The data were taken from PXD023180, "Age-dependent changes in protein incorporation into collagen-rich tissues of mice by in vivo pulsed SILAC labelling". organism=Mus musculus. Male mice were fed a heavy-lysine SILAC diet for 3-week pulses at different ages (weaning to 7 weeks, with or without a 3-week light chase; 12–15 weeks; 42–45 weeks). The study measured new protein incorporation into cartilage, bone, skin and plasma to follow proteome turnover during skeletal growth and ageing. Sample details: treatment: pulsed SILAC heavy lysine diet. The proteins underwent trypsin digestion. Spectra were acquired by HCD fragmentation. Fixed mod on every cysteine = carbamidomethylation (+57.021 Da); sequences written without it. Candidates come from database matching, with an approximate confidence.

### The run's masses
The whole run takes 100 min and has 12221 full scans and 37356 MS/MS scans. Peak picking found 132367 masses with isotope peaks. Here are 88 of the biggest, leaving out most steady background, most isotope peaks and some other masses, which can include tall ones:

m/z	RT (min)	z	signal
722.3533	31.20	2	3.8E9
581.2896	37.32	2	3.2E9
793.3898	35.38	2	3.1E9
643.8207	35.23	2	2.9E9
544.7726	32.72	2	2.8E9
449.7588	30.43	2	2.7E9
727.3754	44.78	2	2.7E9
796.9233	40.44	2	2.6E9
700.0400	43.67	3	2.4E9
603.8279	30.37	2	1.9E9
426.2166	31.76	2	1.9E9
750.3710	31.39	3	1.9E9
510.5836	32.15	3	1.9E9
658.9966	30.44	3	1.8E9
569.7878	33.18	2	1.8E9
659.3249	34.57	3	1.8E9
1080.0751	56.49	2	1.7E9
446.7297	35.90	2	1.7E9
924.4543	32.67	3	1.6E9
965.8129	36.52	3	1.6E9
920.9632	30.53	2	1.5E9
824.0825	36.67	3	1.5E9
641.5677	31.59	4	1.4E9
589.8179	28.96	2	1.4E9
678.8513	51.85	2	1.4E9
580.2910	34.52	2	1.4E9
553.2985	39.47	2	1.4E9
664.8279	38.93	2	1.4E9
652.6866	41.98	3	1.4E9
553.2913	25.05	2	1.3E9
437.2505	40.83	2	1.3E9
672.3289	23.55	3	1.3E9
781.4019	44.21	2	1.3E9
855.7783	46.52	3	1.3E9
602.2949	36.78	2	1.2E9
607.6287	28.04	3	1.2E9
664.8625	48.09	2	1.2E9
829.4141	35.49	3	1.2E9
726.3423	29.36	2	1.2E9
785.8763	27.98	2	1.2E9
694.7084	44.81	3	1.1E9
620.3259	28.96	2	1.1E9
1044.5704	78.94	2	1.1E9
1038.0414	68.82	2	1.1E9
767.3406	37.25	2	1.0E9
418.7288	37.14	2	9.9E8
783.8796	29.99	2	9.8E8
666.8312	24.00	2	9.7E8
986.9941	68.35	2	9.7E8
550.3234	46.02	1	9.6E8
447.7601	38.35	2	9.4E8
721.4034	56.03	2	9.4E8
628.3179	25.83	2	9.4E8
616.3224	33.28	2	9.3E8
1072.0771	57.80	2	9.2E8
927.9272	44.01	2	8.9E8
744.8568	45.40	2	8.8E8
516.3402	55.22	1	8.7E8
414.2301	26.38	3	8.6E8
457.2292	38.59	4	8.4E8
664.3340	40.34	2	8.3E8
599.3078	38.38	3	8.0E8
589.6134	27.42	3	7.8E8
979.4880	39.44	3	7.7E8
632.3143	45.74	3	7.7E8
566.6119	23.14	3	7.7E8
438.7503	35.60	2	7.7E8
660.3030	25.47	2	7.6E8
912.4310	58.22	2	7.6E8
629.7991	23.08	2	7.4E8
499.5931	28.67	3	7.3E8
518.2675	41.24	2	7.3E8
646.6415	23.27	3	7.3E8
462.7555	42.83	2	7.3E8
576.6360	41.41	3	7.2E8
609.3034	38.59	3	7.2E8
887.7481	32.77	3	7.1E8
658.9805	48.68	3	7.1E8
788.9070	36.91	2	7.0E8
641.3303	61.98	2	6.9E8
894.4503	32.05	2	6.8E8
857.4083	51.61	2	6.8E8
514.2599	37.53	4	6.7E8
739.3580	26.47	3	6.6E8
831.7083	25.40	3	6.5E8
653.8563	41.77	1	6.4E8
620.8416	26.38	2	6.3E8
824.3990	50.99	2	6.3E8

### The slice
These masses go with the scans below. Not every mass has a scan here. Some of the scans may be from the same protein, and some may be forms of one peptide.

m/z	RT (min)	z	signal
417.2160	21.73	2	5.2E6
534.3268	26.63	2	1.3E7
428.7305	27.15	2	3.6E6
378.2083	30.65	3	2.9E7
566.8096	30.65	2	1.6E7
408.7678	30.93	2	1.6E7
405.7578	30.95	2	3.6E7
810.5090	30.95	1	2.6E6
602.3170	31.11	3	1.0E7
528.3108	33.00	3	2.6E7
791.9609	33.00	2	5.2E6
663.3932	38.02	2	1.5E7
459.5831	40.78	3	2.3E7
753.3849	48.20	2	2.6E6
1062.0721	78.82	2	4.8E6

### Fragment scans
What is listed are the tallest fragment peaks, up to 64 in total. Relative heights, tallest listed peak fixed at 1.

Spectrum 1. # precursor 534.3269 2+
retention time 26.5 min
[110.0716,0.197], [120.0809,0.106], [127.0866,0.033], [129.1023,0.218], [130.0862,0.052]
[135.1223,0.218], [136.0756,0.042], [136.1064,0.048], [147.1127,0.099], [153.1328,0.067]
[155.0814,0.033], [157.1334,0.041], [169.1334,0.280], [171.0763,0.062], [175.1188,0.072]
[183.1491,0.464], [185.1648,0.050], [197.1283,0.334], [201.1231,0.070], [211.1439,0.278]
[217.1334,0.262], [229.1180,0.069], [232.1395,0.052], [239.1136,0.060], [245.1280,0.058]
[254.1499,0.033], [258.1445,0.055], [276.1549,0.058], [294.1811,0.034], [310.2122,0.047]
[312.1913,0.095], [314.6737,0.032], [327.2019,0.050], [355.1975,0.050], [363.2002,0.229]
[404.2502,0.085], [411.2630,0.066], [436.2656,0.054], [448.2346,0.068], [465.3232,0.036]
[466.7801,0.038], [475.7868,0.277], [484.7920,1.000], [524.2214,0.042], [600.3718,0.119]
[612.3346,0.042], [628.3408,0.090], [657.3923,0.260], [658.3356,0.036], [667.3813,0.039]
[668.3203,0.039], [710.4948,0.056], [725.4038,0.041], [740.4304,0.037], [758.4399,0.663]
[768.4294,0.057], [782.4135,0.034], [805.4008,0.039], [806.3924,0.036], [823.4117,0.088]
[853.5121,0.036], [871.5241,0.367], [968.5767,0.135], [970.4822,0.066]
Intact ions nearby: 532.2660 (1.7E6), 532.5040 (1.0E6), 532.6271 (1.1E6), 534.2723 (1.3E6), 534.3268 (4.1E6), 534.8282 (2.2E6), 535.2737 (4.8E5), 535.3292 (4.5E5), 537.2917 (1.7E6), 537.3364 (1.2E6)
Possible identities:
* VPLTGPVKEK (very high, 99%)
Protein: Sarcoplasmic/endoplasmic reticulum calcium ATPase 1 (Atp2a1, Q8R429)
Peaks accounted for:
y1 +K 147.11
y2 +E 276.15
y3 +K 404.25
y5 +PV 600.37
y6 +G 657.39
y7 +T 758.44
y8 +L 871.52
y8(2+) 436.27
y9 +P 968.58
y9(2+) 484.79
b2 +VP 197.13
b3 +L 310.21
b4 +T 411.26
y1-H2O 129.10
y1-NH3 130.09
y2-H2O 258.14
y7-H2O 740.43
y8-H2O 853.51
y9-H2O(2+) 475.79
a2 169.13
int. GP-CO 127.09
int. GP 155.08
int. PL-CO 183.15
int. PL 211.14
int. GPV 254.15
int. PLT-H2O 294.18
int. PLT 312.19
int. TGPV 355.20

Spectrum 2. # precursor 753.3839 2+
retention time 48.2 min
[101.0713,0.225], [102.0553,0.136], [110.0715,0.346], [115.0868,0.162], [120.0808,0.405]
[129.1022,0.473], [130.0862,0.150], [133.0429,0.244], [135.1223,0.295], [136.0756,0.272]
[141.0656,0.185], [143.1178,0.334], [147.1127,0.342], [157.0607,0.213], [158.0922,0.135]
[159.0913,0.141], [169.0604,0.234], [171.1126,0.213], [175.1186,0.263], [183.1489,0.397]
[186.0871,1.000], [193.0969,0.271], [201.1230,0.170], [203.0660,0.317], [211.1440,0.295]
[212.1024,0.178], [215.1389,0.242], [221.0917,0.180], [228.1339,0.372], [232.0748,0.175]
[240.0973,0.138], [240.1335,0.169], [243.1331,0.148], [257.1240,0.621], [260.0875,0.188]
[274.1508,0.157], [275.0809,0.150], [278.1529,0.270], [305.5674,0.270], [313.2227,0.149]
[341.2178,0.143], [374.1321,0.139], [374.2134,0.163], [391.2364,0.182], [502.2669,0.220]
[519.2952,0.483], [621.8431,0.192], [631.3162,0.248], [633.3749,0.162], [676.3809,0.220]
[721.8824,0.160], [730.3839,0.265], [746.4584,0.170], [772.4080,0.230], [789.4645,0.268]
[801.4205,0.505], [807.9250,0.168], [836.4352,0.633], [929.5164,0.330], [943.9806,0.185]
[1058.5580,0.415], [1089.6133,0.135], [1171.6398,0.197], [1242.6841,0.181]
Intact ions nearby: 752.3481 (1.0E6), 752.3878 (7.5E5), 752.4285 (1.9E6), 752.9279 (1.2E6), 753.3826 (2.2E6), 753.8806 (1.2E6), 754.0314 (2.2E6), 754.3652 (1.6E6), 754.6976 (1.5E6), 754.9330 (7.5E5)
Possible identities:
* ANACNSVIR(+0.98)QLMK (high, 90%)
Protein: Sarcoplasmic/endoplasmic reticulum calcium ATPase 1 (Atp2a1, Q8R429)
Peaks accounted for:
y1 +K 147.11
y2 +M 278.15
y3 +L 391.24
y4 +Q 519.30
y5 +R(+0.98) 676.38
y6 +I 789.46
y9 +NSV 1089.61
b2 +AN 186.09
b3 +A 257.12
y1-H2O 129.10
y1-NH3 130.09
y3-NH3 374.21
y4-NH3 502.27
b2-NH3 169.06
b3-NH3 240.10
a2 158.09
imm(Q) 101.07
imm(C(cam)) 133.04

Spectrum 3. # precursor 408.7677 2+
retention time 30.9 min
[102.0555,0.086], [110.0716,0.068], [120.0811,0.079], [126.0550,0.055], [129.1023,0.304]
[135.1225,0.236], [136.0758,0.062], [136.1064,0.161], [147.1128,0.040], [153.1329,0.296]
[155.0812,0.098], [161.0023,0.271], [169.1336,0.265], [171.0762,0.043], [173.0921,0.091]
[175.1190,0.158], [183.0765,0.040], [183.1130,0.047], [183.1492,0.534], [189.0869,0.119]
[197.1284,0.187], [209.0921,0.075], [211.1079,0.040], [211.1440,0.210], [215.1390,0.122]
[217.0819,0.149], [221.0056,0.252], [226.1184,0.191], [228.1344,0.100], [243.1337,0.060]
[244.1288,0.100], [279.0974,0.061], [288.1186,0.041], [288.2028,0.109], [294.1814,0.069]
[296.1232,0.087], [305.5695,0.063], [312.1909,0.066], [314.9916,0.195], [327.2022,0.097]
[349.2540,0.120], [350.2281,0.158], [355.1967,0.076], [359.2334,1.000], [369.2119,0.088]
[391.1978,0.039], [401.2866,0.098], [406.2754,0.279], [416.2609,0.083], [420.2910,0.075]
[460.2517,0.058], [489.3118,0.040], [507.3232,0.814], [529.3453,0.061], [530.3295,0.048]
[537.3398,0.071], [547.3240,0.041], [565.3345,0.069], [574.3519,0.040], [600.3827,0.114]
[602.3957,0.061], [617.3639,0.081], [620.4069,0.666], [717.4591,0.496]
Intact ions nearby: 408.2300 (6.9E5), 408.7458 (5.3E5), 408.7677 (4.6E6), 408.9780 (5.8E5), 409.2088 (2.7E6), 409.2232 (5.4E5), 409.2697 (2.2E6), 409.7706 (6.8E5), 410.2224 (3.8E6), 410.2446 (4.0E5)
Against scan 1, the neutral mass is about 251.12 Da lighter. The peaks in common include scan 1's b2. Moved by the same mass: that scan's y3 to 153.13 (y1 here), y5 to 349.25 (y3 here), y6 to 406.28 (y4 here), y7 to 507.32 (y5 here), y8 to 620.41 (y6 here).
Possible identities:
* VPLTGPVK(+6.02) (very high, 99%)
Protein: Sarcoplasmic/endoplasmic reticulum calcium ATPase 1 (Atp2a1, Q8R429)
Peaks accounted for:
y1 +K(+6.02) 153.13
y3 +PV 349.25
y4 +G 406.28
y5 +T 507.32
y6 +L 620.41
y7 +P 717.46
y7(2+) 359.23
b2 +VP 197.13
b6 565.33
y1-H2O 135.12
y1-NH3 136.11
y5-H2O 489.31
y6-H2O 602.40
y7-H2O(2+) 350.23
b6-H2O 547.32
a2 169.13
a6 537.34
int. GP 155.08
int. PL-CO 183.15
int. PL 211.14
int. LT 215.14
int. PLT-H2O 294.18
int. PLT 312.19
int. TGPV 355.20
int. PLTG 369.21

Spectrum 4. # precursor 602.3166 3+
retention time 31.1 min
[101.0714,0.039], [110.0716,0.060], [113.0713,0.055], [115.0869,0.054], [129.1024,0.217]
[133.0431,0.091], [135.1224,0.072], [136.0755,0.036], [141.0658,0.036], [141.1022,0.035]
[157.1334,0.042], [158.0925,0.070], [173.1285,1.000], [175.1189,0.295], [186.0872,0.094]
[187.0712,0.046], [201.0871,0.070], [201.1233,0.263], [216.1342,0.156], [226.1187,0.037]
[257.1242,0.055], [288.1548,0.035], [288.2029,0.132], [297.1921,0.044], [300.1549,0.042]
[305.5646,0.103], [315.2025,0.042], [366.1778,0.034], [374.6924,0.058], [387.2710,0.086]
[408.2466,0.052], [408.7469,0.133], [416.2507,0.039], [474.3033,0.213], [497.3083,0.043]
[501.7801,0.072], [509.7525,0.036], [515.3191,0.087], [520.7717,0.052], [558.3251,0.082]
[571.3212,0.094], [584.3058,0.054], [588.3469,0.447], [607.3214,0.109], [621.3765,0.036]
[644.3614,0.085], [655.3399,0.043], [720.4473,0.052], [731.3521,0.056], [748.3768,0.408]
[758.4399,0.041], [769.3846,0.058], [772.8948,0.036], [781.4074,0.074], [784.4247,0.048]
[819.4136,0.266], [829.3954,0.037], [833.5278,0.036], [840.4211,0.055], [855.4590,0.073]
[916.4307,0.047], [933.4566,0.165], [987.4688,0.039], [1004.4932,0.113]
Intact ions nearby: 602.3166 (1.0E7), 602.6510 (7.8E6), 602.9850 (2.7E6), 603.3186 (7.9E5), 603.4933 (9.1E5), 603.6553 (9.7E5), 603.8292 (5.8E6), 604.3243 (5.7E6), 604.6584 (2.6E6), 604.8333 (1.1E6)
Possible identities:
* SLSKVERANACNSVIR via the M+1 peak (low, 60%)
* SLSKVERAN(+0.98)ACNSVIR (very low, 25%)
Either deamidation, or the instrument picked a heavier isotope.
Protein: Sarcoplasmic/endoplasmic reticulum calcium ATPase 1 (Atp2a1, Q8R429)
Peaks accounted for, assuming the first:
y1 +R 175.12
y2 +I 288.20
y3 +V 387.27
y4 +S 474.30
y5 +N 588.35
y6 +C 748.38
y6(2+) 374.69
y7 +A 819.41
y8 +N 933.46
y9 +A 1004.49
b2 +SL 201.12
b3 +S 288.15
b4 +K 416.25
b5 +V 515.32
b6 +E 644.36
y1-NH3 158.09
y5-NH3 571.32
y6-NH3 731.35
y6-NH3(2+) 366.18
y8-NH3 916.43
y9-NH3 987.47
b5-H2O 497.31
a2 173.13
int. AN 186.09
int. SK 216.13
int. ANA 257.12
int. SKV-H2O 297.19
int. SKV 315.20
imm(C(cam)) 133.04

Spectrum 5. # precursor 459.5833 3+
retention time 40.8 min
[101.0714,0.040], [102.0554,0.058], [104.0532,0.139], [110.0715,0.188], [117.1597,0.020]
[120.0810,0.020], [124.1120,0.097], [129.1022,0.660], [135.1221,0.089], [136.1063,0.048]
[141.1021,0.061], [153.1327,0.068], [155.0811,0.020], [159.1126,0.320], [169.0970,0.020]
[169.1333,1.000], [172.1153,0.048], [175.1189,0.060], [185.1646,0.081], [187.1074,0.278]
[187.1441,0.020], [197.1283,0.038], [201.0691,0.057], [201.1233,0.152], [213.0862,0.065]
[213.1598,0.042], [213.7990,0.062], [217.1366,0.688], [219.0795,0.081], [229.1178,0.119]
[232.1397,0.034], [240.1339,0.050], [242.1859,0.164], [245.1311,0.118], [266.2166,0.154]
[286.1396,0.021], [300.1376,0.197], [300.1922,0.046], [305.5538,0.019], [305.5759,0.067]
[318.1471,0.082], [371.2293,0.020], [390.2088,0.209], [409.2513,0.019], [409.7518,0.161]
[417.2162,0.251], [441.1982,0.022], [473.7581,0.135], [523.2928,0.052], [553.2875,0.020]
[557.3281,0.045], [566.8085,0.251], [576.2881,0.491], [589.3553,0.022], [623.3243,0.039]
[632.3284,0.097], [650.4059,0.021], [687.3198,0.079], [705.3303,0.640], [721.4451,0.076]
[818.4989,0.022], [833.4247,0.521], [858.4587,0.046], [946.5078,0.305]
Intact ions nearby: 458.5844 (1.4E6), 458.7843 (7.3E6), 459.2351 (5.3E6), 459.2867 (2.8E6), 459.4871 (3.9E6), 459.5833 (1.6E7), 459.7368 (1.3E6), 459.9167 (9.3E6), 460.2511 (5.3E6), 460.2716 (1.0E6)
Possible identities:
* IMSVIKEWGTGR (very high, 99%)
Protein: Sarcoplasmic/endoplasmic reticulum calcium ATPase 1 (Atp2a1, Q8R429)
Peaks accounted for:
y1 +R 175.12
y2 +G 232.14
y4 +GT 390.21
y5 +W 576.29
y6 +E 705.33
y7 +K 833.42
y7(2+) 417.22
y8 +I 946.51
y8(2+) 473.76
y9(2+) +V 523.29
y10(2+) +S 566.81
y11(2+) +M 632.33
b2 +IM 245.13
y6-H2O 687.32
y11-H2O(2+) 623.32
a2 217.14
int. SV-CO 159.11
int. SV-H2O 169.10
int. VI-CO 185.16
int. SV 187.11
int. MS-H2O 201.07
int. VI 213.16
int. MS 219.08
int. IK 242.19
int. MSV-H2O 300.14
int. SVI 300.19
int. MSV 318.15
int. IKE 371.23
imm(E) 102.06
imm(M) 104.05

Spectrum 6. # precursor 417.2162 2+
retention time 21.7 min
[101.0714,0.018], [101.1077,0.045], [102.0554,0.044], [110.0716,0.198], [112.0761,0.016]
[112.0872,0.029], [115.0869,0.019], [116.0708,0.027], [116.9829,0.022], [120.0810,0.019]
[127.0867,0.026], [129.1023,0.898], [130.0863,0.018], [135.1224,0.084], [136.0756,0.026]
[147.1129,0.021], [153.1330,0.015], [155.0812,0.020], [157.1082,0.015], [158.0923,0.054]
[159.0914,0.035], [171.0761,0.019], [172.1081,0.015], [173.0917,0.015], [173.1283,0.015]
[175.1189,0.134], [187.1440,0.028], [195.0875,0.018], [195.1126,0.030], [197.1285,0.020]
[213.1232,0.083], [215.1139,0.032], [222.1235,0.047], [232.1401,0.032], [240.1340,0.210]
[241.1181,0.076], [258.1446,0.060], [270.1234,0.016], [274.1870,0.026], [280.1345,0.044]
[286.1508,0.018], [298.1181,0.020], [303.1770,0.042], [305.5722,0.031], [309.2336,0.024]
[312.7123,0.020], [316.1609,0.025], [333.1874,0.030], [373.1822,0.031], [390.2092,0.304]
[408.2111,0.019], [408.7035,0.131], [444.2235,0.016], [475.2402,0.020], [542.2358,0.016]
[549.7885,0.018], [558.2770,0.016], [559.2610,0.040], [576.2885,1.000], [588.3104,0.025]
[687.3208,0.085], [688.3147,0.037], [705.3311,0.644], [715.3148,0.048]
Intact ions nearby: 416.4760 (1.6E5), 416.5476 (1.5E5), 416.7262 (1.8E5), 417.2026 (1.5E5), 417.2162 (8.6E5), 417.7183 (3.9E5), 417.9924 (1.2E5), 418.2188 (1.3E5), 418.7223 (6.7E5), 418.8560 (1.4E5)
Relative to scan 5, the neutral mass is about 543.31 Da lighter. Shared peaks include scan 5's y1, y2, y4, y5 and y6.
Possible identities:
* KEWGTGR (very high, 99%)
Protein: Sarcoplasmic/endoplasmic reticulum calcium ATPase 1 (Atp2a1, Q8R429)
Peaks accounted for:
y1 +R 175.12
y2 +G 232.14
y3 +T 333.19
y4 +G 390.21
y5 +W 576.29
y6 +E 705.33
b2 +KE 258.14
b3 +W 444.22
y1-H2O 157.11
y1-NH3 158.09
y2-NH3 215.11
y3-NH3 316.16
y4-NH3 373.18
y5-H2O 558.28
y5-NH3 559.26
y5-NH3(2+) 280.13
y6-H2O 687.32
b2-H2O 240.13
b2-NH3 241.12
a1 101.11
precursor-H2O(2+) 408.21
precursor-NH3(2+) 408.70
imm(E) 102.06
imm(R-NH3) 112.09
imm(W) 159.09

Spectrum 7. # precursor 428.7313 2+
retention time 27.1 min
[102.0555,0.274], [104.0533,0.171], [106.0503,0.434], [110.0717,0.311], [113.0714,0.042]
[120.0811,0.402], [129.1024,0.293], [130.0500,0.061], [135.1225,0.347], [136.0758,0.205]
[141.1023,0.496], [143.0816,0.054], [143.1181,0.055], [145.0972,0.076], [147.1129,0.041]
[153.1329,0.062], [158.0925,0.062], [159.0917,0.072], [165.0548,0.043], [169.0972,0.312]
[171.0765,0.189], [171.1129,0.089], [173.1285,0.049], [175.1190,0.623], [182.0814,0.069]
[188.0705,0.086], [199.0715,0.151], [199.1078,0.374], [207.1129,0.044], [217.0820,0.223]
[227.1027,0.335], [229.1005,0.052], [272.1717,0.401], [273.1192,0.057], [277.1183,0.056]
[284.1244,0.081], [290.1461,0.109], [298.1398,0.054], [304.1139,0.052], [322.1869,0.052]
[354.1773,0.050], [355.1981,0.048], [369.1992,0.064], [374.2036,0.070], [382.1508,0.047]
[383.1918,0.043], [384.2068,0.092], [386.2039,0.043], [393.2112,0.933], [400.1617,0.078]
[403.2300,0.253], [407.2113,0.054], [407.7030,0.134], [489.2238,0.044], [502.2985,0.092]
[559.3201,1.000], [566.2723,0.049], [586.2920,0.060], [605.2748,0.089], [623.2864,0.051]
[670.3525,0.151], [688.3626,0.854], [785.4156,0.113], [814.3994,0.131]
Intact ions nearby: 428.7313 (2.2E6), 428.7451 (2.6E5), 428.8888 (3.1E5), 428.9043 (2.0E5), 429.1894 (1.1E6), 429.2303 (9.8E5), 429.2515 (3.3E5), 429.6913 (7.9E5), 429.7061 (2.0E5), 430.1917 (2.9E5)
Possible identities:
* APEGVIDR (very high, 99%)
Protein: Sarcoplasmic/endoplasmic reticulum calcium ATPase 1 (Atp2a1, Q8R429) (or a close relative)
Peaks accounted for:
y1 +R 175.12
y2 +D 290.15
y3 +I 403.23
y4 +V 502.30
y5 +G 559.32
y6 +E 688.36
y7 +P 785.42
y7(2+) 393.21
b2 +AP 169.10
b3 +E 298.14
y1-NH3 158.09
y2-NH3 273.12
y3-NH3 386.20
y6-H2O 670.35
y7-H2O(2+) 384.21
a2 141.10
int. PE-CO 199.11
int. PE 227.10
int. PEG 284.12
int. PEGV 383.19
imm(E) 102.06

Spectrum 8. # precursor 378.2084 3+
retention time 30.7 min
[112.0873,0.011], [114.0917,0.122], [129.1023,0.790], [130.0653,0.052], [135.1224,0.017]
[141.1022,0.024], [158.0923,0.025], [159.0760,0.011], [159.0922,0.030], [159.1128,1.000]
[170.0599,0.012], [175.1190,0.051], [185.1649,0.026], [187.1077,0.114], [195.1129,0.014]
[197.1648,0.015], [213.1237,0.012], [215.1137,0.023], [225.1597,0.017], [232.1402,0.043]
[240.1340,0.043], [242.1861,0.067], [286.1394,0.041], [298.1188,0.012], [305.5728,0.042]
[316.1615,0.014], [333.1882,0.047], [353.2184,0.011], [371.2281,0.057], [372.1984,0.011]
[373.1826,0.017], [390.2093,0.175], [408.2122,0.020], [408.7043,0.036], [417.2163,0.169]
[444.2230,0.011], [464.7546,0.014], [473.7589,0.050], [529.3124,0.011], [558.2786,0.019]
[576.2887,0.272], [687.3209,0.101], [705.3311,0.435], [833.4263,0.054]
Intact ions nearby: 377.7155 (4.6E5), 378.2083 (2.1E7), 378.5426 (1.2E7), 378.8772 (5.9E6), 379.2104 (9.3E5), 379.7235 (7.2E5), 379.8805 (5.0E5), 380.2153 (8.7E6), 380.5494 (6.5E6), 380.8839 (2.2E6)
Compared with scan 5, the neutral mass is about 244.12 Da lighter. Recurring here: that scan's y1, y2, y4, y5, y6, y7, y7(2+) and y8(2+).
Possible identities:
* SVIKEWGTGR (very high, 99%)
Protein: Sarcoplasmic/endoplasmic reticulum calcium ATPase 1 (Atp2a1, Q8R429)
Peaks accounted for:
y1 +R 175.12
y2 +G 232.14
y3 +T 333.19
y4 +G 390.21
y5 +W 576.29
y6 +E 705.33
y7 +K 833.43
y7(2+) 417.22
y8(2+) +I 473.76
b2 +SV 187.11
y1-NH3 158.09
y2-NH3 215.11
y3-NH3 316.16
y4-H2O 372.20
y4-NH3 373.18
y5-H2O 558.28
y6-H2O 687.32
y7-H2O(2+) 408.21
y7-NH3(2+) 408.70
y8-H2O(2+) 464.75
a2 159.11
int. GT 159.08
int. IK 242.19
int. IKE-H2O 353.22
int. IKE 371.23
int. KEW 444.22
imm(R-NH3) 112.09
imm(W) 159.09

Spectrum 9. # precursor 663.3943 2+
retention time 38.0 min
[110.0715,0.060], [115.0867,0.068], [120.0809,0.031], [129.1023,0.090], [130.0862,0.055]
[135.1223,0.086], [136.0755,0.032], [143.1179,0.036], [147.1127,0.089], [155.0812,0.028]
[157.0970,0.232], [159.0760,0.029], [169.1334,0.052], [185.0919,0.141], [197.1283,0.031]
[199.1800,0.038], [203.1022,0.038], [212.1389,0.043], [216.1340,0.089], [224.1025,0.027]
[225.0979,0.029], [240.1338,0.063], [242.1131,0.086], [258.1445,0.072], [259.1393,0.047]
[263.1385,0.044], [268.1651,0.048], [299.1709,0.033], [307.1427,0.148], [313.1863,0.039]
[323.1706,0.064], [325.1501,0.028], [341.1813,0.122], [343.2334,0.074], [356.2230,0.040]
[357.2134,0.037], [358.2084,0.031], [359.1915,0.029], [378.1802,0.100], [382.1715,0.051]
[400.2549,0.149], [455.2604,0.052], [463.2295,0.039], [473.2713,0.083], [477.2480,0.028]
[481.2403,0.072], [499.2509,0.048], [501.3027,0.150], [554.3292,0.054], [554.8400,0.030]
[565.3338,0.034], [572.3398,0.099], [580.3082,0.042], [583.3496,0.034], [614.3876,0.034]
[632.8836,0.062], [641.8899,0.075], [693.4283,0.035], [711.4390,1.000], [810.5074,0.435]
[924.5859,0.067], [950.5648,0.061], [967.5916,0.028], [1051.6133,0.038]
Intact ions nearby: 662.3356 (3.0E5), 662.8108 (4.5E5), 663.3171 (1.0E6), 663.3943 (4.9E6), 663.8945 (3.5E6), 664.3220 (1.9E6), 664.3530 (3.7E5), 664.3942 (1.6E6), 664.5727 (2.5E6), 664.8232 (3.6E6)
Possible identities:
* VGTTR(+0.98)VPLTGPVK (high, 90%)
Protein: Sarcoplasmic/endoplasmic reticulum calcium ATPase 1 (Atp2a1, Q8R429)
Peaks accounted for:
y1 +K 147.11
y3 +PV 343.23
y4 +G 400.25
y5 +T 501.30
y6 +L 614.39
y7 +P 711.44
y7(2+) 356.22
y8 +V 810.51
y9 +R(+0.98) 967.59
b2 +VG 157.10
b3 +T 258.14
b4 +T 359.19
y1-NH3 130.09
y7-H2O 693.43
y9-NH3 950.56
y10-NH3 1051.61
b3-H2O 240.13
b4-H2O 341.18
b5-NH3 499.25
b6-H2O(2+) 299.17
a2 129.10
int. GP 155.08
int. GT 159.08
int. VP-CO 169.13
int. TT-H2O 185.09
int. VP 197.13
int. TT 203.10
int. TR(+0.98) 259.14
int. TR(+0.98)V 358.21
int. TR(+0.98)VP 455.26
int. PLTGPV 565.33

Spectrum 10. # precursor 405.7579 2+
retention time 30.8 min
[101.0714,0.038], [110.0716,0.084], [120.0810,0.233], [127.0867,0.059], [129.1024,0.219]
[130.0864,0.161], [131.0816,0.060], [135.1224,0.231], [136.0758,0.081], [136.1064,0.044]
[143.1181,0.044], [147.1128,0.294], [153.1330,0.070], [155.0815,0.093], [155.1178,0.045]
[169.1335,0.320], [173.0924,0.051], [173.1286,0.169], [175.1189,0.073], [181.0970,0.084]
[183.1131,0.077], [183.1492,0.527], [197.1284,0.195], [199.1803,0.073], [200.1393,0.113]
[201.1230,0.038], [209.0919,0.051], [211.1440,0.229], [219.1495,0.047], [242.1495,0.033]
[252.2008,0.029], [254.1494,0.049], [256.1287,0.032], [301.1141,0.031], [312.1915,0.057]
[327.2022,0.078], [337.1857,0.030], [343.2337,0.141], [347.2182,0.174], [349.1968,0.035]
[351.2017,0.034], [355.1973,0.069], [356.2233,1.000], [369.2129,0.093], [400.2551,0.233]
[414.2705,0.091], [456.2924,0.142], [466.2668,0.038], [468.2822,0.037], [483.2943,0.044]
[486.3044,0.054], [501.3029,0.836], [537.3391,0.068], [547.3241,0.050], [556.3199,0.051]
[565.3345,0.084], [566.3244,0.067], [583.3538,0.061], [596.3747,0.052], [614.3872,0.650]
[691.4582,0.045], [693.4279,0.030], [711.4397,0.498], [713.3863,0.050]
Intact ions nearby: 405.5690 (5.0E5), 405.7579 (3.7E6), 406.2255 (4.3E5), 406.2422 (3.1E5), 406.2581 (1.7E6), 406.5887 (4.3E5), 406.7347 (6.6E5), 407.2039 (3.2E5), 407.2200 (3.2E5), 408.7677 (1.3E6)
Against scan 3, the neutral mass is about 6.02 Da lighter. The peaks in common include that scan's b2 and b6. Shifted by that mass: scan 3's y1 to 147.11, y3 to 343.23, y4 to 400.26, y5 to 501.30, y6 to 614.39.
Possible identities:
* VPLTGPVK (very high, 99%)
Protein: Sarcoplasmic/endoplasmic reticulum calcium ATPase 1 (Atp2a1, Q8R429)
Peaks accounted for:
y1 +K 147.11
y3 +PV 343.23
y4 +G 400.26
y5 +T 501.30
y6 +L 614.39
y7 +P 711.44
y7(2+) 356.22
b2 +VP 197.13
b5 +LTG 468.28
b6 +P 565.33
y1-H2O 129.10
y1-NH3 130.09
y5-H2O 483.29
y5-H2O(2+) 242.15
y6-H2O 596.37
y7-H2O 693.43
y7-H2O(2+) 347.22
b6-H2O 547.32
a2 169.13
a6 537.34
int. GP-CO 127.09
int. GP 155.08
int. PL-CO 183.15
int. PL 211.14
int. GPV 254.15
int. TGP 256.13
int. PLT 312.19
int. TGPV 355.20
int. PLTG 369.21
int. PLTGP 466.27

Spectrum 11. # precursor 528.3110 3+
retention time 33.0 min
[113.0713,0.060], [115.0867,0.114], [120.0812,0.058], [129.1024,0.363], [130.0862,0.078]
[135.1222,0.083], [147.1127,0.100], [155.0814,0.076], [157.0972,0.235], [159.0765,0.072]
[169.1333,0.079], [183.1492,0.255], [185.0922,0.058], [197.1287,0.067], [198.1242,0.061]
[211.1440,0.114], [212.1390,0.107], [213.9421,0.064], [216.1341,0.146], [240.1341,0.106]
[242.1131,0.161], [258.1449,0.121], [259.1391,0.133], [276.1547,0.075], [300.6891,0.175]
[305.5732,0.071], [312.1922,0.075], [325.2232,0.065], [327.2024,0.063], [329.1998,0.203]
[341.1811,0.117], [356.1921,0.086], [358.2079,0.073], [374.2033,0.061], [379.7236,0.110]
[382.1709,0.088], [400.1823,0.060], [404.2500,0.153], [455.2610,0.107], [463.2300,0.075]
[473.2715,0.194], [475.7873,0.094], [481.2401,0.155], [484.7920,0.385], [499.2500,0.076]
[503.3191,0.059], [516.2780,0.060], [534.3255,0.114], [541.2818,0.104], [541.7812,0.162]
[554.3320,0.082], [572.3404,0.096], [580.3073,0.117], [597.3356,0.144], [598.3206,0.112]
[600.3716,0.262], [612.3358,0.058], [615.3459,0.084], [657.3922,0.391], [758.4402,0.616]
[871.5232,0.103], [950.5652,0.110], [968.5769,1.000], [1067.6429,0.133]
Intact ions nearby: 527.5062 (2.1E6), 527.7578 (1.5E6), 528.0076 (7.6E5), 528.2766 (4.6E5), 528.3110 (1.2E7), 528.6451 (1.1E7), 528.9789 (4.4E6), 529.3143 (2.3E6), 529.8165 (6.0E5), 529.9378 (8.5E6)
Against scan 9, this peptide measures about 257.14 Da heavier. The peaks in common include that scan's b2, b3 and y1. Shifted by that mass: scan 9's y3 to 600.37 (y5 here), y4 to 657.39 (y6 here), y5 to 758.44 (y7 here), y6 to 871.52 (y8 here), y7 to 968.58 (y9 here).
Possible identities:
* VGTTR(+0.98)VPLTGPVKEK (high, 90%)
Protein: Sarcoplasmic/endoplasmic reticulum calcium ATPase 1 (Atp2a1, Q8R429)
Peaks accounted for:
y1 +K 147.11
y2 +E 276.15
y3 +K 404.25
y4 +V 503.32
y5 +P 600.37
y5(2+) 300.69
y6 +G 657.39
y6(2+) 329.20
y7 +T 758.44
y7(2+) 379.72
y8 +L 871.52
y9 +P 968.58
y9(2+) 484.79
y10 +V 1067.64
y10(2+) 534.33
b2 +VG 157.10
b3 +T 258.14
b5 +TR(+0.98) 516.28
b6 +V 615.35
y1-NH3 130.09
y9-H2O 950.57
y9-H2O(2+) 475.79
b3-H2O 240.13
b4-H2O 341.18
b5-NH3 499.25
b6-H2O 597.34
b6-NH3 598.32
a2 129.10
int. GP 155.08
int. GT 159.08
int. VP-CO 169.13
int. PL-CO 183.15
int. VP 197.13
int. PL 211.14
int. TR(+0.98) 259.14
int. PLT 312.19
int. PVK 325.22
int. TR(+0.98)V 358.21
int. TR(+0.98)VP 455.26

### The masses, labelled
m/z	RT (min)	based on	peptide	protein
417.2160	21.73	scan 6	KEWGTGR	Atp2a1
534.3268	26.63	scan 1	VPLTGPVKEK	Atp2a1
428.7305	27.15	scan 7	APEGVIDR	Atp2a1 (or a close relative)
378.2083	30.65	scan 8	SVIKEWGTGR	Atp2a1
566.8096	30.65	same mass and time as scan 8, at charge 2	SVIKEWGTGR	Atp2a1
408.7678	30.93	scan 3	VPLTGPVK(+6.02)	Atp2a1
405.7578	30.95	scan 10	VPLTGPVK	Atp2a1
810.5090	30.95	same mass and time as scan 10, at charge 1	VPLTGPVK	Atp2a1
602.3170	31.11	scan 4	SLSKVERANACNSVIR via the M+1 peak (uncertain)	Atp2a1
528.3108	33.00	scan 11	VGTTR(+0.98)VPLTGPVKEK	Atp2a1
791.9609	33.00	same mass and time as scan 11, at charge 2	VGTTR(+0.98)VPLTGPVKEK	Atp2a1
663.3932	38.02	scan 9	VGTTR(+0.98)VPLTGPVK	Atp2a1
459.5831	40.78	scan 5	IMSVIKEWGTGR	Atp2a1
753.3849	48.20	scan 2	ANACNSVIR(+0.98)QLMK	Atp2a1
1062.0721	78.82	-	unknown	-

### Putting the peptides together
- Scans 1, 2, 3, 4, 5, 6, 7, 8, 9, 10 and 11: 10 peptides of Sarcoplasmic/endoplasmic reticulum calcium ATPase 1 (Atp2a1, Q8R429). These scans cover residues 461-480, 517-524 and 530-556 of its 994 residues. 1 of the peptides could also come from a close relative.